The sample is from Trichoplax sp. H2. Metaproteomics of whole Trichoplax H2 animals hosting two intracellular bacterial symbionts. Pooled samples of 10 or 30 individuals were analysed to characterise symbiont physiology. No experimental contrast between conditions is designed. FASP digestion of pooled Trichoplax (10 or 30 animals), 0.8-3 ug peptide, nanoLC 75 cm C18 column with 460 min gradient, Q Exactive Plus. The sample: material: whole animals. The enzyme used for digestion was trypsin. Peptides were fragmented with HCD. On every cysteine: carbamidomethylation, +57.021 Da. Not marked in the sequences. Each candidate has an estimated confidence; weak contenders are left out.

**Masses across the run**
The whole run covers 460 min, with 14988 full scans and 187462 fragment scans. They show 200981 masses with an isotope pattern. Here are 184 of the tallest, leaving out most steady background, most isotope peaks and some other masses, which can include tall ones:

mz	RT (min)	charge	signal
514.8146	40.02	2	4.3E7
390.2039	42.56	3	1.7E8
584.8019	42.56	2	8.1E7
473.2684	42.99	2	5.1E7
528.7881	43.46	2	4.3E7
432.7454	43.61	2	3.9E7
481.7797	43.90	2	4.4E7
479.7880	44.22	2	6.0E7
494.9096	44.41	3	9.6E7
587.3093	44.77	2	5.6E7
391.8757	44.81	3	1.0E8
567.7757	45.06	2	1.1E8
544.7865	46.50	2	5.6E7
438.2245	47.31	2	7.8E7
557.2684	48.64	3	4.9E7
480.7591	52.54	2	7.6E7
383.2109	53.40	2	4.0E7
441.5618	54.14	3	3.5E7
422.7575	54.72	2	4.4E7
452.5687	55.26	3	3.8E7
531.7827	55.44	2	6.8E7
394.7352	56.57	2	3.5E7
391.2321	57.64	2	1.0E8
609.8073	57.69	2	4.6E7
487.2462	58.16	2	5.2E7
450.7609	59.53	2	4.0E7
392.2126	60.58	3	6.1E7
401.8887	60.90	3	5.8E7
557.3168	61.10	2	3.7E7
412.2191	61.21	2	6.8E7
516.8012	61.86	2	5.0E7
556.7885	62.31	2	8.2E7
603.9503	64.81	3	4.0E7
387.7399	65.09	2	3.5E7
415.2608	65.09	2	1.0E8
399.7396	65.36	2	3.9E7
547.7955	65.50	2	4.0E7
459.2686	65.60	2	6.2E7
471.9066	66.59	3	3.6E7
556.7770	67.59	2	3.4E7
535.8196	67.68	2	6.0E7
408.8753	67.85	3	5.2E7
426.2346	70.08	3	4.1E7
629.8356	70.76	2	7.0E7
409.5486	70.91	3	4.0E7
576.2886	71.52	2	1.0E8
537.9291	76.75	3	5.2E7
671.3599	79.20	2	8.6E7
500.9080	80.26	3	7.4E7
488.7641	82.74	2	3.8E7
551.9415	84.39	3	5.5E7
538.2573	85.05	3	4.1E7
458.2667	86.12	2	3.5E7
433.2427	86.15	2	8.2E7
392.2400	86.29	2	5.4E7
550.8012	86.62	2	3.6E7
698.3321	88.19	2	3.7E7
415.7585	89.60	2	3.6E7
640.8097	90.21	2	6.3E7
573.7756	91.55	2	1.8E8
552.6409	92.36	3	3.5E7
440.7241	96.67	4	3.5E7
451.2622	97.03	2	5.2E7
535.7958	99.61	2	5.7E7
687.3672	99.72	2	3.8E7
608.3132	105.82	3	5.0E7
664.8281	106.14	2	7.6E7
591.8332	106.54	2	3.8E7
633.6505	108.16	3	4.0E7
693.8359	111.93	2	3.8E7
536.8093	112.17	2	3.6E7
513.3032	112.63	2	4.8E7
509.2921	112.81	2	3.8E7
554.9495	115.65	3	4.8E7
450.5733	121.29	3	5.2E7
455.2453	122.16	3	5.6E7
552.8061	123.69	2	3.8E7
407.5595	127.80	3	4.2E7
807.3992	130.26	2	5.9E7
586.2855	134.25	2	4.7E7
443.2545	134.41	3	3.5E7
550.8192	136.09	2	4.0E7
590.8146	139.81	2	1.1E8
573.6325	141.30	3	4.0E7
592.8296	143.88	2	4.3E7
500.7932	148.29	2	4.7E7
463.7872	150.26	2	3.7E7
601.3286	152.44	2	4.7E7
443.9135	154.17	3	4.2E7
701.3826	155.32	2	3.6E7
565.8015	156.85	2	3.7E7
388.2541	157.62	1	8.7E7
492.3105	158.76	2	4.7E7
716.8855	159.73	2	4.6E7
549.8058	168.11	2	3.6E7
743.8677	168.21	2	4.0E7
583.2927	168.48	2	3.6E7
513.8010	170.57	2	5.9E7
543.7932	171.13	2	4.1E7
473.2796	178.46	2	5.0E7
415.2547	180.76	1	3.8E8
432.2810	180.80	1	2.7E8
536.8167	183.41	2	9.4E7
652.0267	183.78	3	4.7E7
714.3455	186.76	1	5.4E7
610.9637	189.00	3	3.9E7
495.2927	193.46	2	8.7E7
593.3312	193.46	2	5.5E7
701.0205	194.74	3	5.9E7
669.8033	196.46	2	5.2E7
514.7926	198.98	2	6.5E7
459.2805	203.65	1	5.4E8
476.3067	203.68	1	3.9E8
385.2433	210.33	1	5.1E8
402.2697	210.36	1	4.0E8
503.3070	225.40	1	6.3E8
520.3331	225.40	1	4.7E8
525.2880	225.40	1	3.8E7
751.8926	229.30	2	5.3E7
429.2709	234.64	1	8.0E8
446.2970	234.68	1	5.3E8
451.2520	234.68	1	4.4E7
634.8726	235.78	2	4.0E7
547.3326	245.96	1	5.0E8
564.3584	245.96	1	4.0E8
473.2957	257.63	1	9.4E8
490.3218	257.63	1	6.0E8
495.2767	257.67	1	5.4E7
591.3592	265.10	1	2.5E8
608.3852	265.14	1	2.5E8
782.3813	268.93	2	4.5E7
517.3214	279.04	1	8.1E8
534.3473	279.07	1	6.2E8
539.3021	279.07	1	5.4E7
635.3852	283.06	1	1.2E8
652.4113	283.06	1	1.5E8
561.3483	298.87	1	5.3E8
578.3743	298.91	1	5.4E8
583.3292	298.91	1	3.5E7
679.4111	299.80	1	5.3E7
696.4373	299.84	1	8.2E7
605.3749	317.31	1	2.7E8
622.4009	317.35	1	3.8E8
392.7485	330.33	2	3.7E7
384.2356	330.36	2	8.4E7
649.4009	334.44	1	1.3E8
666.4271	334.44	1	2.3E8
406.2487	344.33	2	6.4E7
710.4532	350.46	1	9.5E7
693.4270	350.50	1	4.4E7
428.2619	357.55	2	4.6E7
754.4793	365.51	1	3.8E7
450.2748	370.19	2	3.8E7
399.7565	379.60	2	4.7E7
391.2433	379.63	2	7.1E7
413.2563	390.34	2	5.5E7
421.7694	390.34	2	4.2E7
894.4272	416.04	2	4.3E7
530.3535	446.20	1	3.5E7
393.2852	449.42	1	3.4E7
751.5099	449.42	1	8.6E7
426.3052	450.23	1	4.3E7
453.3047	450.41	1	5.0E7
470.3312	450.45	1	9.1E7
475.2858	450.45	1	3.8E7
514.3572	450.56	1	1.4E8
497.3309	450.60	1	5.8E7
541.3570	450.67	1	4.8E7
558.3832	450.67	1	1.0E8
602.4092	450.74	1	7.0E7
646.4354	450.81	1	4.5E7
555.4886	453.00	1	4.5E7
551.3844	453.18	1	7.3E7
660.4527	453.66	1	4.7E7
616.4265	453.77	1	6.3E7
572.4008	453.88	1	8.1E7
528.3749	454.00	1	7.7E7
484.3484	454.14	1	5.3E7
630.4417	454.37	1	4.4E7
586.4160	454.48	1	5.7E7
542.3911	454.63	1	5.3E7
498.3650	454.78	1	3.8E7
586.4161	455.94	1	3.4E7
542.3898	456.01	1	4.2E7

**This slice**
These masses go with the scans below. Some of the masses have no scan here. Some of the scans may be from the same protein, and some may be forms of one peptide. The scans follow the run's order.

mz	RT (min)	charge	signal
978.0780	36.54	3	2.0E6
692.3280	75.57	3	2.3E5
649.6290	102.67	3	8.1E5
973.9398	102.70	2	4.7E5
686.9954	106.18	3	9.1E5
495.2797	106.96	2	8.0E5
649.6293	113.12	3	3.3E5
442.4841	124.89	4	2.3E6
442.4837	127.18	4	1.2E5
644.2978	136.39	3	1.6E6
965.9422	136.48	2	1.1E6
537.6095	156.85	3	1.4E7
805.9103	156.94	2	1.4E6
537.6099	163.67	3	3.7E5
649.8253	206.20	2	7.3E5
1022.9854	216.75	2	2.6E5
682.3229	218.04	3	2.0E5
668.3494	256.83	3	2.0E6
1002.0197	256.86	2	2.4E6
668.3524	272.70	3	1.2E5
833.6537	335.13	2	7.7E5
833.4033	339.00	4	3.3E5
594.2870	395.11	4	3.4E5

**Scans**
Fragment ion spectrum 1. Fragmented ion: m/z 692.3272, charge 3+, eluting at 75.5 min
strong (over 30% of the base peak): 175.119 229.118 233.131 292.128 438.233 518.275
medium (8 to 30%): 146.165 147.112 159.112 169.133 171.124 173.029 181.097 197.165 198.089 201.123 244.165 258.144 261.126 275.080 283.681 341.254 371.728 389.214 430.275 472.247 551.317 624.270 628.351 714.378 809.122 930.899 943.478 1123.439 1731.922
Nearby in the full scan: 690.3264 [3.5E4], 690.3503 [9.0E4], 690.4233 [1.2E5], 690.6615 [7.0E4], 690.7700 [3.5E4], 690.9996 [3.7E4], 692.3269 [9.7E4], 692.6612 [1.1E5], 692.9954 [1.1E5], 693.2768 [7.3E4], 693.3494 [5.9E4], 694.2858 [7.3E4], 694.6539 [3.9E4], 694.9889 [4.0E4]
Leading candidate: KVIENM[Oxidation]QNNCNYIYQK (prob. 0.90)
Peak identities:
y3: 438.23
y2-NH3: 258.14
y1: 147.11
y4: 551.32
b3: 341.25
y5: 714.38

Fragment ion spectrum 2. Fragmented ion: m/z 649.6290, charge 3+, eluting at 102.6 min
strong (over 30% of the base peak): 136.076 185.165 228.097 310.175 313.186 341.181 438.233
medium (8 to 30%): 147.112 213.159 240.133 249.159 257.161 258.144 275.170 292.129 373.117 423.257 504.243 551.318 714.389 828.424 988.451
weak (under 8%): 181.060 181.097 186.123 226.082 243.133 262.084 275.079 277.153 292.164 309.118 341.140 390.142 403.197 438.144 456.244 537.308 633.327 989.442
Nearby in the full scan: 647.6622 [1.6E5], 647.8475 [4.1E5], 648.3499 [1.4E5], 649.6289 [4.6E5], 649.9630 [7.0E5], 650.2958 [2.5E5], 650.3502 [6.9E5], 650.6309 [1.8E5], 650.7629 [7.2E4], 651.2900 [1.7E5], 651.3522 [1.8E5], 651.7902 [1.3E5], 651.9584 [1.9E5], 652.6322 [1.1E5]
Relative to scan 1, the neutral mass is about 128.09 Da lighter. Shared peaks include that scan's y1, y3 and y4. Moved by the same mass: scan 1's b3 to 213.16 (b2 here).
Leading candidate: VIENM[Oxidation]QNNCNYIYQK (prob. 0.99)
Peak identities:
a2: 185.17
imm(Y): 136.08
y3: 438.23
b2: 213.16
y1: 147.11
y2-NH3: 258.14
y4: 551.32
y2: 275.17
y2-H2O: 257.16
internal YQ: 292.13
internal YI-CO: 249.16
y7: 988.45
y6: 828.42
internal YI: 277.15
internal NC: 275.08
internal CNY: 438.14
internal NM[Oxidation]: 262.08
internal NM[Oxidation]Q: 390.14
b4: 456.24
internal IE: 243.13

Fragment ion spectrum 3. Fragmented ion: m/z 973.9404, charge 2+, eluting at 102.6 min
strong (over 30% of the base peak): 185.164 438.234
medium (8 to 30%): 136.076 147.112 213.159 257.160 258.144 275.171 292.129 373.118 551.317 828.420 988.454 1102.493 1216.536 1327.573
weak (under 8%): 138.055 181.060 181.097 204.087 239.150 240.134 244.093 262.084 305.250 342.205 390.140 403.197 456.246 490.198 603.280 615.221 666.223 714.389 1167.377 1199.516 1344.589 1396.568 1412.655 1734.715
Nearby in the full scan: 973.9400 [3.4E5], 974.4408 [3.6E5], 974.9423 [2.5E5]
Same neutral mass as scan 2, at another charge and at about the same time. Recurring here: scan 2's b2, b4, y1, y2, y3, y4, y6 and y7.
Leading candidate: VIENM[Oxidation]QNNCNYIYQK (prob. 0.99)
Peak identities:
y3: 438.23
a2: 185.16
y4: 551.32
b2: 213.16
y2-NH3: 258.14
y9: 1216.54
y2: 275.17
internal YQ: 292.13
y1: 147.11
y8: 1102.49
y7: 988.45
y2-H2O: 257.16
imm(Y): 136.08
y10-NH3: 1327.57
y6: 828.42
internal NM[Oxidation]: 262.08
y10: 1344.59
b5: 603.28
b11: 1396.57
b4: 456.25
y5: 714.39
b3: 342.21
y13: 1734.72
y9-NH3: 1199.52
internal EN: 244.09

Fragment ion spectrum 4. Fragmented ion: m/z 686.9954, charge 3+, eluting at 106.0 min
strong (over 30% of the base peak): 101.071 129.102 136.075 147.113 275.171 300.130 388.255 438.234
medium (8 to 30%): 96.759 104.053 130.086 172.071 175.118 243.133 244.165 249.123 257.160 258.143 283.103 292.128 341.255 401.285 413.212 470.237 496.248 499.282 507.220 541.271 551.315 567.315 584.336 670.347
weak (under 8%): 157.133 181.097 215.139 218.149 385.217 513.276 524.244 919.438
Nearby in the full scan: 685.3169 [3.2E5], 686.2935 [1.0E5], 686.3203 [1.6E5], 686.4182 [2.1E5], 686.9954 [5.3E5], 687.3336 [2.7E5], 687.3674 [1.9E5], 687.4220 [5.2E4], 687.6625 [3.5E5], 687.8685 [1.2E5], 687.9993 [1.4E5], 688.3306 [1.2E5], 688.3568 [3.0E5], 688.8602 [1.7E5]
Against scan 1, this peptide measures about 16.00 Da lighter. Recurring here: scan 1's b3, y1, y3 and y4.
Leading candidate: KVIENMQNNCNYIYQK (prob. 0.90)
Peak identities:
y2: 275.17
y1-H2O: 129.10
imm(Q): 101.07
imm(Y): 136.08
y1: 147.11
y3: 438.23
y2-NH3: 258.14
y1-NH3: 130.09
y2-H2O: 257.16
imm(M): 104.05
y4: 551.32
b3: 341.26
b5: 584.34
b8-H2O++: 470.24
b5-NH3: 567.32

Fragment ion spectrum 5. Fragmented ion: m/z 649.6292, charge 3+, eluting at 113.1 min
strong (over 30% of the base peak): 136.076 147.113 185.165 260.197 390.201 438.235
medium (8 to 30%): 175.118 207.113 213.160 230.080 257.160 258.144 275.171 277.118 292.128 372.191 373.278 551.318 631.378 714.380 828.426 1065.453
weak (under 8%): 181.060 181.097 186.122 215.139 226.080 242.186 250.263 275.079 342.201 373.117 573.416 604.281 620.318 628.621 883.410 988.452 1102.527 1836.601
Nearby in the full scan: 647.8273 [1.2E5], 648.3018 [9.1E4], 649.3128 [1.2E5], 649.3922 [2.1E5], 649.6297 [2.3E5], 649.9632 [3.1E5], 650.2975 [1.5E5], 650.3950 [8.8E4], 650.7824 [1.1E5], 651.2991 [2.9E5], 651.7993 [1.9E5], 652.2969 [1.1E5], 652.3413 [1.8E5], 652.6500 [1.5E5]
The same neutral mass as scan 3, at another charge, but 10 min later. Recurring here: that scan's b3, y1, y2, y3, y4, y5, y6 and y7.
Leading candidate: VIENM[Oxidation]QNNCNYIYQK (prob. 0.99)
Peak identities:
a2: 185.17
y3: 438.24
imm(Y): 136.08
y1: 147.11
b2: 213.16
internal YQ: 292.13
y4: 551.32
y2-NH3: 258.14
y2: 275.17
y5: 714.38
y6: 828.43
y2-H2O: 257.16
b3: 342.20
y7: 988.45
internal NC: 275.08

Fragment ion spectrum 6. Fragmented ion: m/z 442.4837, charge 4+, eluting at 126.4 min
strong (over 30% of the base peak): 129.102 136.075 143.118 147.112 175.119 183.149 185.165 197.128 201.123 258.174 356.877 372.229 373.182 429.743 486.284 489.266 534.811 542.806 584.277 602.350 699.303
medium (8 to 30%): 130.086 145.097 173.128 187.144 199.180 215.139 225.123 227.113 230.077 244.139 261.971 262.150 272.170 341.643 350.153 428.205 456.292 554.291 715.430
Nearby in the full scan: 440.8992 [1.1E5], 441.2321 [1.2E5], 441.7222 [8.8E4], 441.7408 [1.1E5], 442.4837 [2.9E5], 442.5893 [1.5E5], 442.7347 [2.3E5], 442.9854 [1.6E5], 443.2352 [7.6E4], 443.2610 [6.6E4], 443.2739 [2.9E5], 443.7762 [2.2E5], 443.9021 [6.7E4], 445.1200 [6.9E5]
Leading candidate: SREPNDPIDIDLARR (prob. 0.99)
Peak identities:
y7++: 429.74
y6++: 372.23
y9++: 534.81
y8++: 486.28
y1: 175.12
y4++: 258.17
b3: 373.18
b5: 584.28
b6: 699.30
y9+++: 356.88
b2: 244.14
b2-NH3: 227.11
internal ND: 230.08
b6-NH3++: 341.64
b6++: 350.15

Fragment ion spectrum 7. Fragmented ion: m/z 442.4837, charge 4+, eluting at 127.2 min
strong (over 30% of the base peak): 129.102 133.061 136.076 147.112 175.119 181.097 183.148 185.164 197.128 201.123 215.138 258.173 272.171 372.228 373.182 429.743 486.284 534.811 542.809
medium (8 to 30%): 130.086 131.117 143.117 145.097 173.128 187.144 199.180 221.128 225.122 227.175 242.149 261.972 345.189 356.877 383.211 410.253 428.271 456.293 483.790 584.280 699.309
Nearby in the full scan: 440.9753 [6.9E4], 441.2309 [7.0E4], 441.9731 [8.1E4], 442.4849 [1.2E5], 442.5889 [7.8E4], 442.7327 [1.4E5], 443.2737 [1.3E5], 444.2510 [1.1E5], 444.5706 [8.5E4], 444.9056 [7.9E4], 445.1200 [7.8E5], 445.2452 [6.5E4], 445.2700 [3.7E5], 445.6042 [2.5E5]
The same precursor as scan 6. Recurring here: scan 6's b6, y1, y4++, y6++, y7++, y8++, y9++ and y9+++.
Leading candidate: SREPNDPIDIDLARR (prob. 0.99)
Peak identities:
y1: 175.12
y7++: 429.74
y9++: 534.81
y6++: 372.23
y8++: 486.28
y4++: 258.17
b3: 373.18
y9+++: 356.88
b6: 699.31
b5: 584.28
a3: 345.19

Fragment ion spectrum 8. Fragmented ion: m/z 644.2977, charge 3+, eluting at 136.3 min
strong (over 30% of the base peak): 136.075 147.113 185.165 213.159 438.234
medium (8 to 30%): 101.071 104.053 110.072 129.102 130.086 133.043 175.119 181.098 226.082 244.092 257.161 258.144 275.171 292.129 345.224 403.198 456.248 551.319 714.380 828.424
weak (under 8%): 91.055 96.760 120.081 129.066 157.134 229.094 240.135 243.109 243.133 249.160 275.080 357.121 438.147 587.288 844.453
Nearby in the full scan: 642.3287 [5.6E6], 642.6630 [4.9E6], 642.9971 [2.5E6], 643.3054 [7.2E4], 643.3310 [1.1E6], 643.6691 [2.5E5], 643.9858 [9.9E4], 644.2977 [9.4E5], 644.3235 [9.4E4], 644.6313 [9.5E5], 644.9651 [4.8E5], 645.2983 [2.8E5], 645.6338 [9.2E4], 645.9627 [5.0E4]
Compared with scan 2, this peptide measures about 15.99 Da lighter. The peaks in common include that scan's b2, b4, y1, y2, y3, y4 and y6.
Leading candidate: VIENMQNNCNYIYQK (prob. 0.99)
Peak identities:
a2: 185.17
imm(Y): 136.08
y3: 438.23
y1: 147.11
b2: 213.16
y1-H2O: 129.10
y1-NH3: 130.09
y2-NH3: 258.14
imm(Q): 101.07
y2: 275.17
internal EN: 244.09
internal YQ: 292.13
imm(M): 104.05
y6: 828.42
y4: 551.32
internal EN-H2O: 226.08
imm(C(cam)): 133.04
y5: 714.38
y2-H2O: 257.16
b4: 456.25
b5: 587.29
internal IE: 243.13
internal QN: 243.11
internal NC: 275.08
internal NN: 229.09
internal CNY: 438.15

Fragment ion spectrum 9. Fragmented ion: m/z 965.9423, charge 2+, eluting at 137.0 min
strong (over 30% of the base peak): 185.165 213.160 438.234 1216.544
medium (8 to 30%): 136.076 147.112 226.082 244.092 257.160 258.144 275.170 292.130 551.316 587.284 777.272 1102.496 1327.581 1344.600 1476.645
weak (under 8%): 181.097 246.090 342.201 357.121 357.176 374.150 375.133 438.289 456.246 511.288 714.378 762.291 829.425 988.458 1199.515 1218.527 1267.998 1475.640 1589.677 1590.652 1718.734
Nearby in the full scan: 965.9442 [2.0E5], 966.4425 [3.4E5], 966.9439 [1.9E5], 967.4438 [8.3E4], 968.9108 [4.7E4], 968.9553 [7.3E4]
The same neutral mass as scan 8, in a different charge state. Shared peaks include that scan's b2, b4, b5, y1, y2, y3, y4 and y5.
Leading candidate: VIENMQNNCNYIYQK (prob. 0.99)
Peak identities:
y3: 438.23
a2: 185.17
b2: 213.16
y9: 1216.54
y4: 551.32
y2-NH3: 258.14
y2: 275.17
y8: 1102.50
internal YQ: 292.13
y2-H2O: 257.16
y10: 1344.60
y1: 147.11
internal EN-H2O: 226.08
internal EN: 244.09
b5: 587.28
imm(Y): 136.08
y10-NH3: 1327.58
internal ENM-H2O: 357.12
b4: 456.25
y5: 714.38
y13: 1718.73
y7: 988.46
y11: 1475.64
internal ENM: 375.13
internal NMQ: 374.15
internal NM: 246.09
y12: 1589.68
internal IEN: 357.18
b3: 342.20

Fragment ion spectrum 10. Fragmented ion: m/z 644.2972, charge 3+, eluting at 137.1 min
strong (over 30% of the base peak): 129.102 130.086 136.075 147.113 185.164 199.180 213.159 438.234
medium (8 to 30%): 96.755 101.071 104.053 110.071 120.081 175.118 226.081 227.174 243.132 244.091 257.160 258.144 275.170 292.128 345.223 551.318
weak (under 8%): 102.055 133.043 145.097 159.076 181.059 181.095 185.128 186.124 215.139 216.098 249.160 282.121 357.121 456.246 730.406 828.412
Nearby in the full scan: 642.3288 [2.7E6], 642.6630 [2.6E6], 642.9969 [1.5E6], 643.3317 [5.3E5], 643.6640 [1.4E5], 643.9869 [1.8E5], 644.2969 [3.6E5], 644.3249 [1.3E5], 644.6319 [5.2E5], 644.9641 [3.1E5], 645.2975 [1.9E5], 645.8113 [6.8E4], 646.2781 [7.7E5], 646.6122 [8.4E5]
The same neutral mass as scan 9, in a different charge state and at about the same time. The peaks in common include scan 9's b2, b4, y1, y2, y3 and y4.
Leading candidate: VIENMQNNCNYIYQK (prob. 0.99)
Peak identities:
a2: 185.16
imm(Y): 136.08
y1: 147.11
y3: 438.23
y1-H2O: 129.10
b2: 213.16
y1-NH3: 130.09
y2: 275.17
internal YQ: 292.13
imm(Q): 101.07
y2-NH3: 258.14
imm(M): 104.05
y4: 551.32
internal EN: 244.09
internal IE: 243.13
y2-H2O: 257.16
internal EN-H2O: 226.08
b4: 456.25
internal IE-CO: 215.14
imm(C(cam)): 133.04
imm(E): 102.06
internal EN-CO: 216.10

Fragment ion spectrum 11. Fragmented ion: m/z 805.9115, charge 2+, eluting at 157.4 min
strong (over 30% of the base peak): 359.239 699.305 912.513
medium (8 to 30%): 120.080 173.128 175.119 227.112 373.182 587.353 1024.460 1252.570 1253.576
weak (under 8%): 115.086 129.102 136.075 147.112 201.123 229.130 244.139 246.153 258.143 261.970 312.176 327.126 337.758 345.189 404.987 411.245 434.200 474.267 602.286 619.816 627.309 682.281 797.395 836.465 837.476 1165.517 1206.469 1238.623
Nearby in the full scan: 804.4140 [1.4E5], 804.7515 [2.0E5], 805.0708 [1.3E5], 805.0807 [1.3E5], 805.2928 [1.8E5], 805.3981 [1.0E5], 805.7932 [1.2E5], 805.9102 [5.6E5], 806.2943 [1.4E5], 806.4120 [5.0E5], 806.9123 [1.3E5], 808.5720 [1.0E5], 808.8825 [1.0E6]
Compared with scan 6, this peptide measures about 156.10 Da lighter. The peaks in common include that scan's b2, b3, b6 and y1.
Leading candidate: SREPNDPIDIDLAR (prob. 0.99)
Peak identities:
b6: 699.31
y8: 912.51
y3: 359.24
y5: 587.35
y1: 175.12
b3: 373.18
b9: 1024.46
b11 13C: 1253.58
b2-NH3: 227.11
b11: 1252.57
b2: 244.14
y11: 1238.62
prec-NH3++: 797.40
b6-NH3: 682.28
internal PND: 327.13
y2-NH3: 229.13
y11++: 619.82
a3: 345.19
y4: 474.27
y2: 246.15

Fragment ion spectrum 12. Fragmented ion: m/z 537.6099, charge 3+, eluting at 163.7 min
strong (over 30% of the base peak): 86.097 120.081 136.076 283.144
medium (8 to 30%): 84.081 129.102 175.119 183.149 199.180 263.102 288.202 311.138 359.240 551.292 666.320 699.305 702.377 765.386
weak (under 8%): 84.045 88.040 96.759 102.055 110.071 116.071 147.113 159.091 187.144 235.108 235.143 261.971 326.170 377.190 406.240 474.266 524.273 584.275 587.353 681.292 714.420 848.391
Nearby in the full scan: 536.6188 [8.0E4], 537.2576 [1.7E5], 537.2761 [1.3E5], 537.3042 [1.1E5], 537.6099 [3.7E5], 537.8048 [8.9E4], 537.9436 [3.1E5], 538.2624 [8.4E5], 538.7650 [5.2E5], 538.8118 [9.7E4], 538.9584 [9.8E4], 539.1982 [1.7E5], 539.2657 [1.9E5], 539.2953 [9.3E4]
Same neutral mass as scan 11, at another charge, but 6 min later. Shared peaks include that scan's b6, y1, y3, y4 and y5.
Leading candidate: SREPNDPIDIDLAR (prob. 0.99)
Peak identities:
imm(L/I): 86.10
y6: 702.38
y1: 175.12
b6: 699.31
y3: 359.24
imm(E-H2O): 84.05
y5: 587.35
imm(E): 102.06
y4: 474.27
b5: 584.28
b6-H2O: 681.29
imm(D): 88.04
internal DPI: 326.17

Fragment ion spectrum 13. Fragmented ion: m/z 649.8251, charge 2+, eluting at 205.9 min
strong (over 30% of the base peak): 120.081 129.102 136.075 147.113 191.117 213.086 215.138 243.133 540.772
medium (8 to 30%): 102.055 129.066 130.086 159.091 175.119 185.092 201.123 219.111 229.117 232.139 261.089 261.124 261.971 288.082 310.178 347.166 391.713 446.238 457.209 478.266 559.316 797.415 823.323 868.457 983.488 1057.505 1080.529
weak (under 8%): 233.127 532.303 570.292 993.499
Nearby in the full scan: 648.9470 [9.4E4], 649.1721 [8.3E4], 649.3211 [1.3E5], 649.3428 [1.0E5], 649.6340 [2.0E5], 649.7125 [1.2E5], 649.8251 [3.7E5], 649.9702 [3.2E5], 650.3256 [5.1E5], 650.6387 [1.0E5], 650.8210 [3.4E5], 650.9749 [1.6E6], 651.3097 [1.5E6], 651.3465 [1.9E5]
Leading candidate: AFPDYQVSMIK (prob. 0.99)
Peak identities:
imm(Y): 136.08
imm(F): 120.08
a2: 191.12
y9++: 540.77
y1: 147.11
y1-H2O: 129.10
internal PD: 213.09
y7: 868.46
y8: 983.49
y9: 1080.53
y1-NH3: 130.09
internal PD-CO: 185.09
b2: 219.11
y4: 478.27
Likely interfering peptide: IEMENIIM[Oxidation]YK [z=2] - b2 243.13, y2 310.18, y3 457.21, y4 570.29, y6 797.42, y8 1057.51

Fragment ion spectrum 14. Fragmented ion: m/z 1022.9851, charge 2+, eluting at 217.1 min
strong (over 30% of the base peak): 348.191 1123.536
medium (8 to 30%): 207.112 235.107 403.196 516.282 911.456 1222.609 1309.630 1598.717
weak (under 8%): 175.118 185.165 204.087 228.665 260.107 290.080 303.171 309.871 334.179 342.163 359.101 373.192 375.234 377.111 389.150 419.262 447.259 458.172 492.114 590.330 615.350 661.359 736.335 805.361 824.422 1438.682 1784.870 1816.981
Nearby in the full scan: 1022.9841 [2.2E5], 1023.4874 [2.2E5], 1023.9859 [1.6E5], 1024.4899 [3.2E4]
Leading candidate: YALVCESVPDSYASQSLR (prob. 0.99)
Peak identities:
y10: 1123.54
b3: 348.19
b2: 235.11
y8: 911.46
y14: 1598.72
y12: 1309.63
y11: 1222.61
a2: 207.11
a4: 419.26
internal CE: 290.08
internal CES-H2O: 359.10
b4: 447.26
internal VC: 260.11
y7: 824.42
y3: 375.23
y1: 175.12
y6: 661.36
internal VCE: 389.15
b7-H2O: 805.36
y5: 590.33
y13: 1438.68
internal CES: 377.11
b6: 736.34
internal LVC: 373.19

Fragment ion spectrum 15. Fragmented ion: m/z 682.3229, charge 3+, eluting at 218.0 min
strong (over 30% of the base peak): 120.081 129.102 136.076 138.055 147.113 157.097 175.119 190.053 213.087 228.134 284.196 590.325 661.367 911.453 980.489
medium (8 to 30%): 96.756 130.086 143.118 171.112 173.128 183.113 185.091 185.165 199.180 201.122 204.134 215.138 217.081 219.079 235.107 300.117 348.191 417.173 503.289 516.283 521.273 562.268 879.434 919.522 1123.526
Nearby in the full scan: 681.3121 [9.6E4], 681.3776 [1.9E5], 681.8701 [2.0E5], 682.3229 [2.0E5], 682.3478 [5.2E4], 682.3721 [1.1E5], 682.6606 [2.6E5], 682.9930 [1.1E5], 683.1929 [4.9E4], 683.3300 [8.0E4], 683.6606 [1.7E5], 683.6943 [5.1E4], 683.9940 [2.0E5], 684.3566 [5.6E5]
Same neutral mass as scan 14, at another charge. The peaks in common include that scan's b2, b3, y1, y5, y6, y8 and y10.
Leading candidate: YALVCESVPDSYASQSLR (prob. 0.90)
Peak identities:
imm(Y): 136.08
y5: 590.33
y6: 661.37
y1: 175.12
internal ALV: 284.20
y8: 911.45
y10++: 562.27
internal PDS: 300.12
y10: 1123.53
y4: 503.29
b3: 348.19
b2: 235.11

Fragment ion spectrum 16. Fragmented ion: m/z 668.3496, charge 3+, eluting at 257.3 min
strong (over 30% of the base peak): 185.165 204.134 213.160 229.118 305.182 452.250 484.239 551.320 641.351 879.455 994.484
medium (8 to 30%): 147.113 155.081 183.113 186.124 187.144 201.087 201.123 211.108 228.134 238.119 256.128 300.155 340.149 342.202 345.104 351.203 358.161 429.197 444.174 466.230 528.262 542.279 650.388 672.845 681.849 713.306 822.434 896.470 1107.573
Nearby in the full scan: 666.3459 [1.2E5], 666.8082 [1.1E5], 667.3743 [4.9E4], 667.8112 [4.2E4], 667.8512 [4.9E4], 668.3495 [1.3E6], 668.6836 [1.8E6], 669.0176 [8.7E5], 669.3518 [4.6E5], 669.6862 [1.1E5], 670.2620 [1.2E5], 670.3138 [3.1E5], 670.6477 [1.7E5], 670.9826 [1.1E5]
Leading candidate: IVEVEAPGTLDGGDVVFTGK (prob. 0.99)
Peak identities:
a2: 185.17
y4: 452.25
y10: 994.48
b2: 213.16
y9: 879.46
y3: 305.18
internal VE: 229.12
y5: 551.32
b6: 641.35
internal PGTLD: 484.24
y2: 204.13
b3: 342.20
internal VE-CO: 201.12
y6: 650.39
internal PGT-H2O: 238.12
internal EA: 201.09
internal PGT: 256.13
y14-H2O++: 672.85
internal EVE: 358.16
y8: 822.43
internal EVE-H2O: 340.15
internal EVEA: 429.20
y14++: 681.85
y1: 147.11
internal VEA: 300.16
y11: 1107.57
internal VE-H2O: 211.11
y2-H2O: 186.12
internal DGGD: 345.10
b9: 896.47
internal PG: 155.08

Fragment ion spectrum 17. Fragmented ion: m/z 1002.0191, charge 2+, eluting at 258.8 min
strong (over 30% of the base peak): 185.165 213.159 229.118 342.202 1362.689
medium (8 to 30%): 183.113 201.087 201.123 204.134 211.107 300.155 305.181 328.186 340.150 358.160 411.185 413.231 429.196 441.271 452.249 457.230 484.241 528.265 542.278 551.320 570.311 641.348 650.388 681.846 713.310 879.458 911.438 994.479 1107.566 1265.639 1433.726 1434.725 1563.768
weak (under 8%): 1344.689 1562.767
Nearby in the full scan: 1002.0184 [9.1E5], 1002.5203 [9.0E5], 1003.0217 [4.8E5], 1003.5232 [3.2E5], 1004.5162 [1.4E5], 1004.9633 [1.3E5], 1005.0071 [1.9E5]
The same neutral mass as scan 16, in a different charge state. Shared peaks include that scan's y3, y4, y5, y6, y9, y10, y11 and y14++.
Leading candidate: IVEVEAPGTLDGGDVVFTGK (prob. 0.99)
Peak identities:
y14: 1362.69
b3: 342.20
b2: 213.16
a2: 185.17
internal VE: 229.12
internal EVEA: 429.20
y4: 452.25
y9: 879.46
y14++: 681.85
y15 13C: 1434.73
internal VEA: 300.16
y15: 1433.73
b4: 441.27
internal EA: 201.09
b5: 570.31
internal EVE: 358.16
b6: 641.35
internal VEV: 328.19
y10: 994.48
y6: 650.39
internal VEVE: 457.23
y3: 305.18
internal EVE-H2O: 340.15
internal PGTLD: 484.24
y5: 551.32
internal VE-H2O: 211.11
internal VE-CO: 201.12
y16 13C: 1563.77
y11: 1107.57
y2: 204.13
y13: 1265.64
y14-H2O: 1344.69
y16: 1562.77

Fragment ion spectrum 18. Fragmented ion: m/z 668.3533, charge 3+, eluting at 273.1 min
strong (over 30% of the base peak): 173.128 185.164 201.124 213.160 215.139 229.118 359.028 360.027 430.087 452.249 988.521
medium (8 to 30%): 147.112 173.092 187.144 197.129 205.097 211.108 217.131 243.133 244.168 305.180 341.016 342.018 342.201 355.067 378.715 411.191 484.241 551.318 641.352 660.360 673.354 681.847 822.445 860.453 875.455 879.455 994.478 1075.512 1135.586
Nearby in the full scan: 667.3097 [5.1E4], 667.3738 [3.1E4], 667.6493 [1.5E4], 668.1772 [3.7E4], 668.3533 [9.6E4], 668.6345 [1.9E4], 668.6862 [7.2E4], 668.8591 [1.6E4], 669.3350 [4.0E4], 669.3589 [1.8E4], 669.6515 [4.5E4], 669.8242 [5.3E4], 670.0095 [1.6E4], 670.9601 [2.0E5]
The same precursor as scan 16, but 16 min later. Shared peaks include that scan's b6, y1, y3, y4, y5, y9, y10 and y14++.
Leading candidate: IVEVEAPGTLDGGDVVFTGK (prob. 0.90)
Peak identities:
a2: 185.16
b2: 213.16
y4: 452.25
y1: 147.11
internal PGTLD: 484.24
y10: 994.48
y5: 551.32
y3: 305.18
y9: 879.46
y14++: 681.85
b3: 342.20
b6: 641.35

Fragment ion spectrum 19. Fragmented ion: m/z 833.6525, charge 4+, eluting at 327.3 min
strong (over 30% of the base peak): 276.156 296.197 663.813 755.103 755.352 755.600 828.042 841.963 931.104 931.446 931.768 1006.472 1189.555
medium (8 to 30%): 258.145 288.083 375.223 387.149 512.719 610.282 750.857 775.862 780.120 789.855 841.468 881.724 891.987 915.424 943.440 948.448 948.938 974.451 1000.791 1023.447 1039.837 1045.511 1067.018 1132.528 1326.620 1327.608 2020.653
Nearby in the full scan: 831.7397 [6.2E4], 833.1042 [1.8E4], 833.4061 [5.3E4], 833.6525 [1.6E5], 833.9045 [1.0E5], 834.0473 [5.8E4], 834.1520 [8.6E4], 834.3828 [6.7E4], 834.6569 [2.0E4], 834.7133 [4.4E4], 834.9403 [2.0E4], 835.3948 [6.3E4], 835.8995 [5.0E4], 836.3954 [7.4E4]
Leading candidate: ITVPEGGASNCLHVN[Deamidated]DNIIHGSPSEIEDVEK (prob. 0.40); ITVPEGGASNCLHVNDNIIHGSPSEIEDVEK via the M+1 peak (prob. 0.25); ITVPEGGASNCLHVNDN[Deamidated]IIHGSPSEIEDVEK (prob. 0.15); other (prob. 0.20)
Peak identities (best match):
b3-H2O: 296.20
y28++++ 13C: 755.60
y28++++: 755.35
y26+++: 931.45
y12++: 663.81
y11: 1189.56
y2: 276.16
y2-H2O: 258.15
y29++++: 780.12
y12: 1326.62
y9: 1045.51
y3: 375.22
y8: 948.45
y29+++: 1039.84
y17++: 948.94
y10: 1132.53
y19++: 1067.02
y27+++: 974.45
b15++: 775.86

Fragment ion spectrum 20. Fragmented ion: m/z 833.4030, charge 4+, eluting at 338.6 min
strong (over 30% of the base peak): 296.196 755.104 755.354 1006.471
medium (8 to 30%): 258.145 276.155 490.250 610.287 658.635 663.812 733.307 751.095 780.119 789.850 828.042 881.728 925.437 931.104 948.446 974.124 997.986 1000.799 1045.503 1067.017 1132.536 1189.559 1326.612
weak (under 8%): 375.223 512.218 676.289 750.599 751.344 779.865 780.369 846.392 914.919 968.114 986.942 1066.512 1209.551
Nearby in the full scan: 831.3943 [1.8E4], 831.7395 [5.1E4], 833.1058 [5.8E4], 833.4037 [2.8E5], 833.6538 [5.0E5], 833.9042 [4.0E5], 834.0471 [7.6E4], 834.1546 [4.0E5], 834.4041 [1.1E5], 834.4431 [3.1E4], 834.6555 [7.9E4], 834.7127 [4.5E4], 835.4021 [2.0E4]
Leading candidate: ITVPEGGASNCLHVNDNIIHGSPSEIEDVEK (prob. 0.90)
Peak identities:
y28++++ 13C: 755.35
y28+++: 1006.47
y28++++: 755.10
b3-H2O: 296.20
y26+++: 931.10
y11: 1189.56
y12++: 663.81
y9: 1045.50
y12: 1326.61
y27+++: 974.12
y2: 276.16
y19++ 13C: 1067.02
y29++++ 13C: 780.12
y8: 948.45
y2-H2O: 258.15
y4: 490.25
y10: 1132.54
y18++: 997.99
y19++: 1066.51
y29++++ 13C2: 780.37
y3: 375.22
y29++++: 779.87

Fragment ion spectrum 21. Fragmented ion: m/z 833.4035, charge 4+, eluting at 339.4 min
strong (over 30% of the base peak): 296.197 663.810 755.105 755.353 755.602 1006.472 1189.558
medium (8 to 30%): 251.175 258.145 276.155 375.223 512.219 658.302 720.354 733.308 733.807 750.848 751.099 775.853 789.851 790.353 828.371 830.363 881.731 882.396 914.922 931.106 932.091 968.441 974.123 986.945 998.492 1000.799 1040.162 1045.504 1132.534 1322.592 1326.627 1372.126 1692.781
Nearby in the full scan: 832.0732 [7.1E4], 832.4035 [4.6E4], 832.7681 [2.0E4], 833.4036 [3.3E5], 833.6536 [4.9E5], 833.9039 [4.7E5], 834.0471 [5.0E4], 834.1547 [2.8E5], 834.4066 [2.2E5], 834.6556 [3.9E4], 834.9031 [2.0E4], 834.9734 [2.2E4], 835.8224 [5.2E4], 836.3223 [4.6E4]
Same precursor as scan 20. Shared peaks include scan 20's y10, y11, y12, y12++, y26+++, y27+++, y28+++ and y28++++.
Leading candidate: ITVPEGGASNCLHVNDNIIHGSPSEIEDVEK (prob. 0.90)
Peak identities:
y28++++ 13C: 755.35
y28++++ 13C2: 755.60
y28+++: 1006.47
b3-H2O: 296.20
y28++++: 755.11
y11: 1189.56
y12++: 663.81
y26+++: 931.11
y12: 1326.63
y9: 1045.50
y2: 276.16
y27+++: 974.12
y3: 375.22
y13++: 720.35
y2-H2O: 258.15
y10: 1132.53

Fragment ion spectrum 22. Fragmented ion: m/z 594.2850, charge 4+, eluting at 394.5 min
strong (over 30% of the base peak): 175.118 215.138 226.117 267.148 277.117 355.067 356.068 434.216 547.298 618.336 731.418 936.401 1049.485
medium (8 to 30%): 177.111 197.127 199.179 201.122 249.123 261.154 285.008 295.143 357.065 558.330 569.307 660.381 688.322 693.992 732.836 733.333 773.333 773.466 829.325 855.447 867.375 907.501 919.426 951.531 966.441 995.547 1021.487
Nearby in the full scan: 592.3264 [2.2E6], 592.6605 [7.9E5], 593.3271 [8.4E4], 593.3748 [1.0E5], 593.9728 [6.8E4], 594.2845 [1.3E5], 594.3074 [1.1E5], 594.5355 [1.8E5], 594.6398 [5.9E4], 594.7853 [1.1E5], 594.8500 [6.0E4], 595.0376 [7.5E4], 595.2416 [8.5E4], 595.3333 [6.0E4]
Leading candidate: FFEIMNKPTYHVENSEFNK (prob. 0.90)
Peak identities:
a2: 267.15
y12++ 13C: 733.33
y2: 261.15
y12++: 732.84
y7: 867.38
b2: 295.14
y17+++: 693.99
y8: 966.44
b15++: 919.43
Likely interfering peptide: DIRDSEGYLLALGMAR [z=3] - y1 175.12, y4 434.22, y5 547.30, y6 618.34, y7 731.42, b7 773.33, b8 936.40, b9 1049.49

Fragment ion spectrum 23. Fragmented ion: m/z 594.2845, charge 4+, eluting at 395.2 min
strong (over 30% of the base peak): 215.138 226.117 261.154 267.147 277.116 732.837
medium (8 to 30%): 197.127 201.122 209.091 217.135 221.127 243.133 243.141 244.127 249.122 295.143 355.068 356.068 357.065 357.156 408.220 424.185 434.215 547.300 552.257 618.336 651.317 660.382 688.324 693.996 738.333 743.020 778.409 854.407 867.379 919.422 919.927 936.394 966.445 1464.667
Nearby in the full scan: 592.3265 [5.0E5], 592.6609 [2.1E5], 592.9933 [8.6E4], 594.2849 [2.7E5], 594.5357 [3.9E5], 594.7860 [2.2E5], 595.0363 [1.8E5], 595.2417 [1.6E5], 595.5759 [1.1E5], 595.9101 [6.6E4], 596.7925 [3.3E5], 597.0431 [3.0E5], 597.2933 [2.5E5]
Same precursor as scan 22. The peaks in common include scan 22's b2, b15++, y2, y7, y8, y12++ and y17+++.
Leading candidate: FFEIMNKPTYHVENSEFNK (prob. 0.99)
Peak identities:
a2: 267.15
internal EI-CO: 215.14
internal FE: 277.12
y12++: 732.84
y2: 261.15
internal FE-CO: 249.12
b2: 295.14
y7: 867.38
y8: 966.45
y3: 408.22
b15++ 13C: 919.93
y9++: 552.26
internal EI: 243.13
b15++: 919.42
y2-NH3: 244.13
b3: 424.19
y18+++: 743.02
y17+++: 694.00
y6: 738.33
y12: 1464.67

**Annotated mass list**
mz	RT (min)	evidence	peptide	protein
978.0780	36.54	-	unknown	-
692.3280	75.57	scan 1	KVIENM[Oxidation]QNNCNYIYQK	Uncharacterized protein (B3RNY6)
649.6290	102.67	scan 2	VIENM[Oxidation]QNNCNYIYQK	Uncharacterized protein (B3RNY6)
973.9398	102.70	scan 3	VIENM[Oxidation]QNNCNYIYQK	Uncharacterized protein (B3RNY6)
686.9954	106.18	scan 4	KVIENMQNNCNYIYQK	Uncharacterized protein (B3RNY6)
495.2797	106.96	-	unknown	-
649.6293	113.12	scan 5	VIENM[Oxidation]QNNCNYIYQK	Uncharacterized protein (B3RNY6)
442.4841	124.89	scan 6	SREPNDPIDIDLARR	Uncharacterized protein (B3RNY6)
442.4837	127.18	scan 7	SREPNDPIDIDLARR	Uncharacterized protein (B3RNY6)
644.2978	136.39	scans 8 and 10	VIENMQNNCNYIYQK	Uncharacterized protein (B3RNY6)
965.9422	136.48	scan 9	VIENMQNNCNYIYQK	Uncharacterized protein (B3RNY6)
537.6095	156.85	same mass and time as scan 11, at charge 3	SREPNDPIDIDLAR	Uncharacterized protein (B3RNY6)
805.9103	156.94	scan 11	SREPNDPIDIDLAR	Uncharacterized protein (B3RNY6)
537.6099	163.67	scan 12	SREPNDPIDIDLAR	Uncharacterized protein (B3RNY6)
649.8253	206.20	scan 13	AFPDYQVSMIK	Uncharacterized protein (B3RNY6)
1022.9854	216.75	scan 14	YALVCESVPDSYASQSLR	Uncharacterized protein (B3RNY6)
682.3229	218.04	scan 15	YALVCESVPDSYASQSLR	Uncharacterized protein (B3RNY6)
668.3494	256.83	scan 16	IVEVEAPGTLDGGDVVFTGK	Uncharacterized protein (B3RNY6)
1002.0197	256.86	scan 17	IVEVEAPGTLDGGDVVFTGK	Uncharacterized protein (B3RNY6)
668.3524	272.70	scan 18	IVEVEAPGTLDGGDVVFTGK	Uncharacterized protein (B3RNY6)
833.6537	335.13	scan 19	ITVPEGGASNCLHVN[Deamidated]DNIIHGSPSEIEDVEK (only a guess)	Uncharacterized protein (B3RNY6), if the peptide is right
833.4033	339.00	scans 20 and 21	ITVPEGGASNCLHVNDNIIHGSPSEIEDVEK	Uncharacterized protein (B3RNY6)
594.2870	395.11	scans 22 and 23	FFEIMNKPTYHVENSEFNK	Uncharacterized protein (B3RNY6)

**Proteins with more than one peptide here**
- Scans 1, 2, 3, 4, 5, 6, 7, 8, 9, 10, 11, 12, 13, 14, 15, 16, 17, 18, 20, 21, 22 and 23: 9 peptides of Uncharacterized protein (TRIADDRAFT_21132, B3RNY6, Trichoplax adhaerens). These scans cover residues 10-42, 112-131, 152-162 and 191-256 of its 268 residues. Scan 19 may belong here too.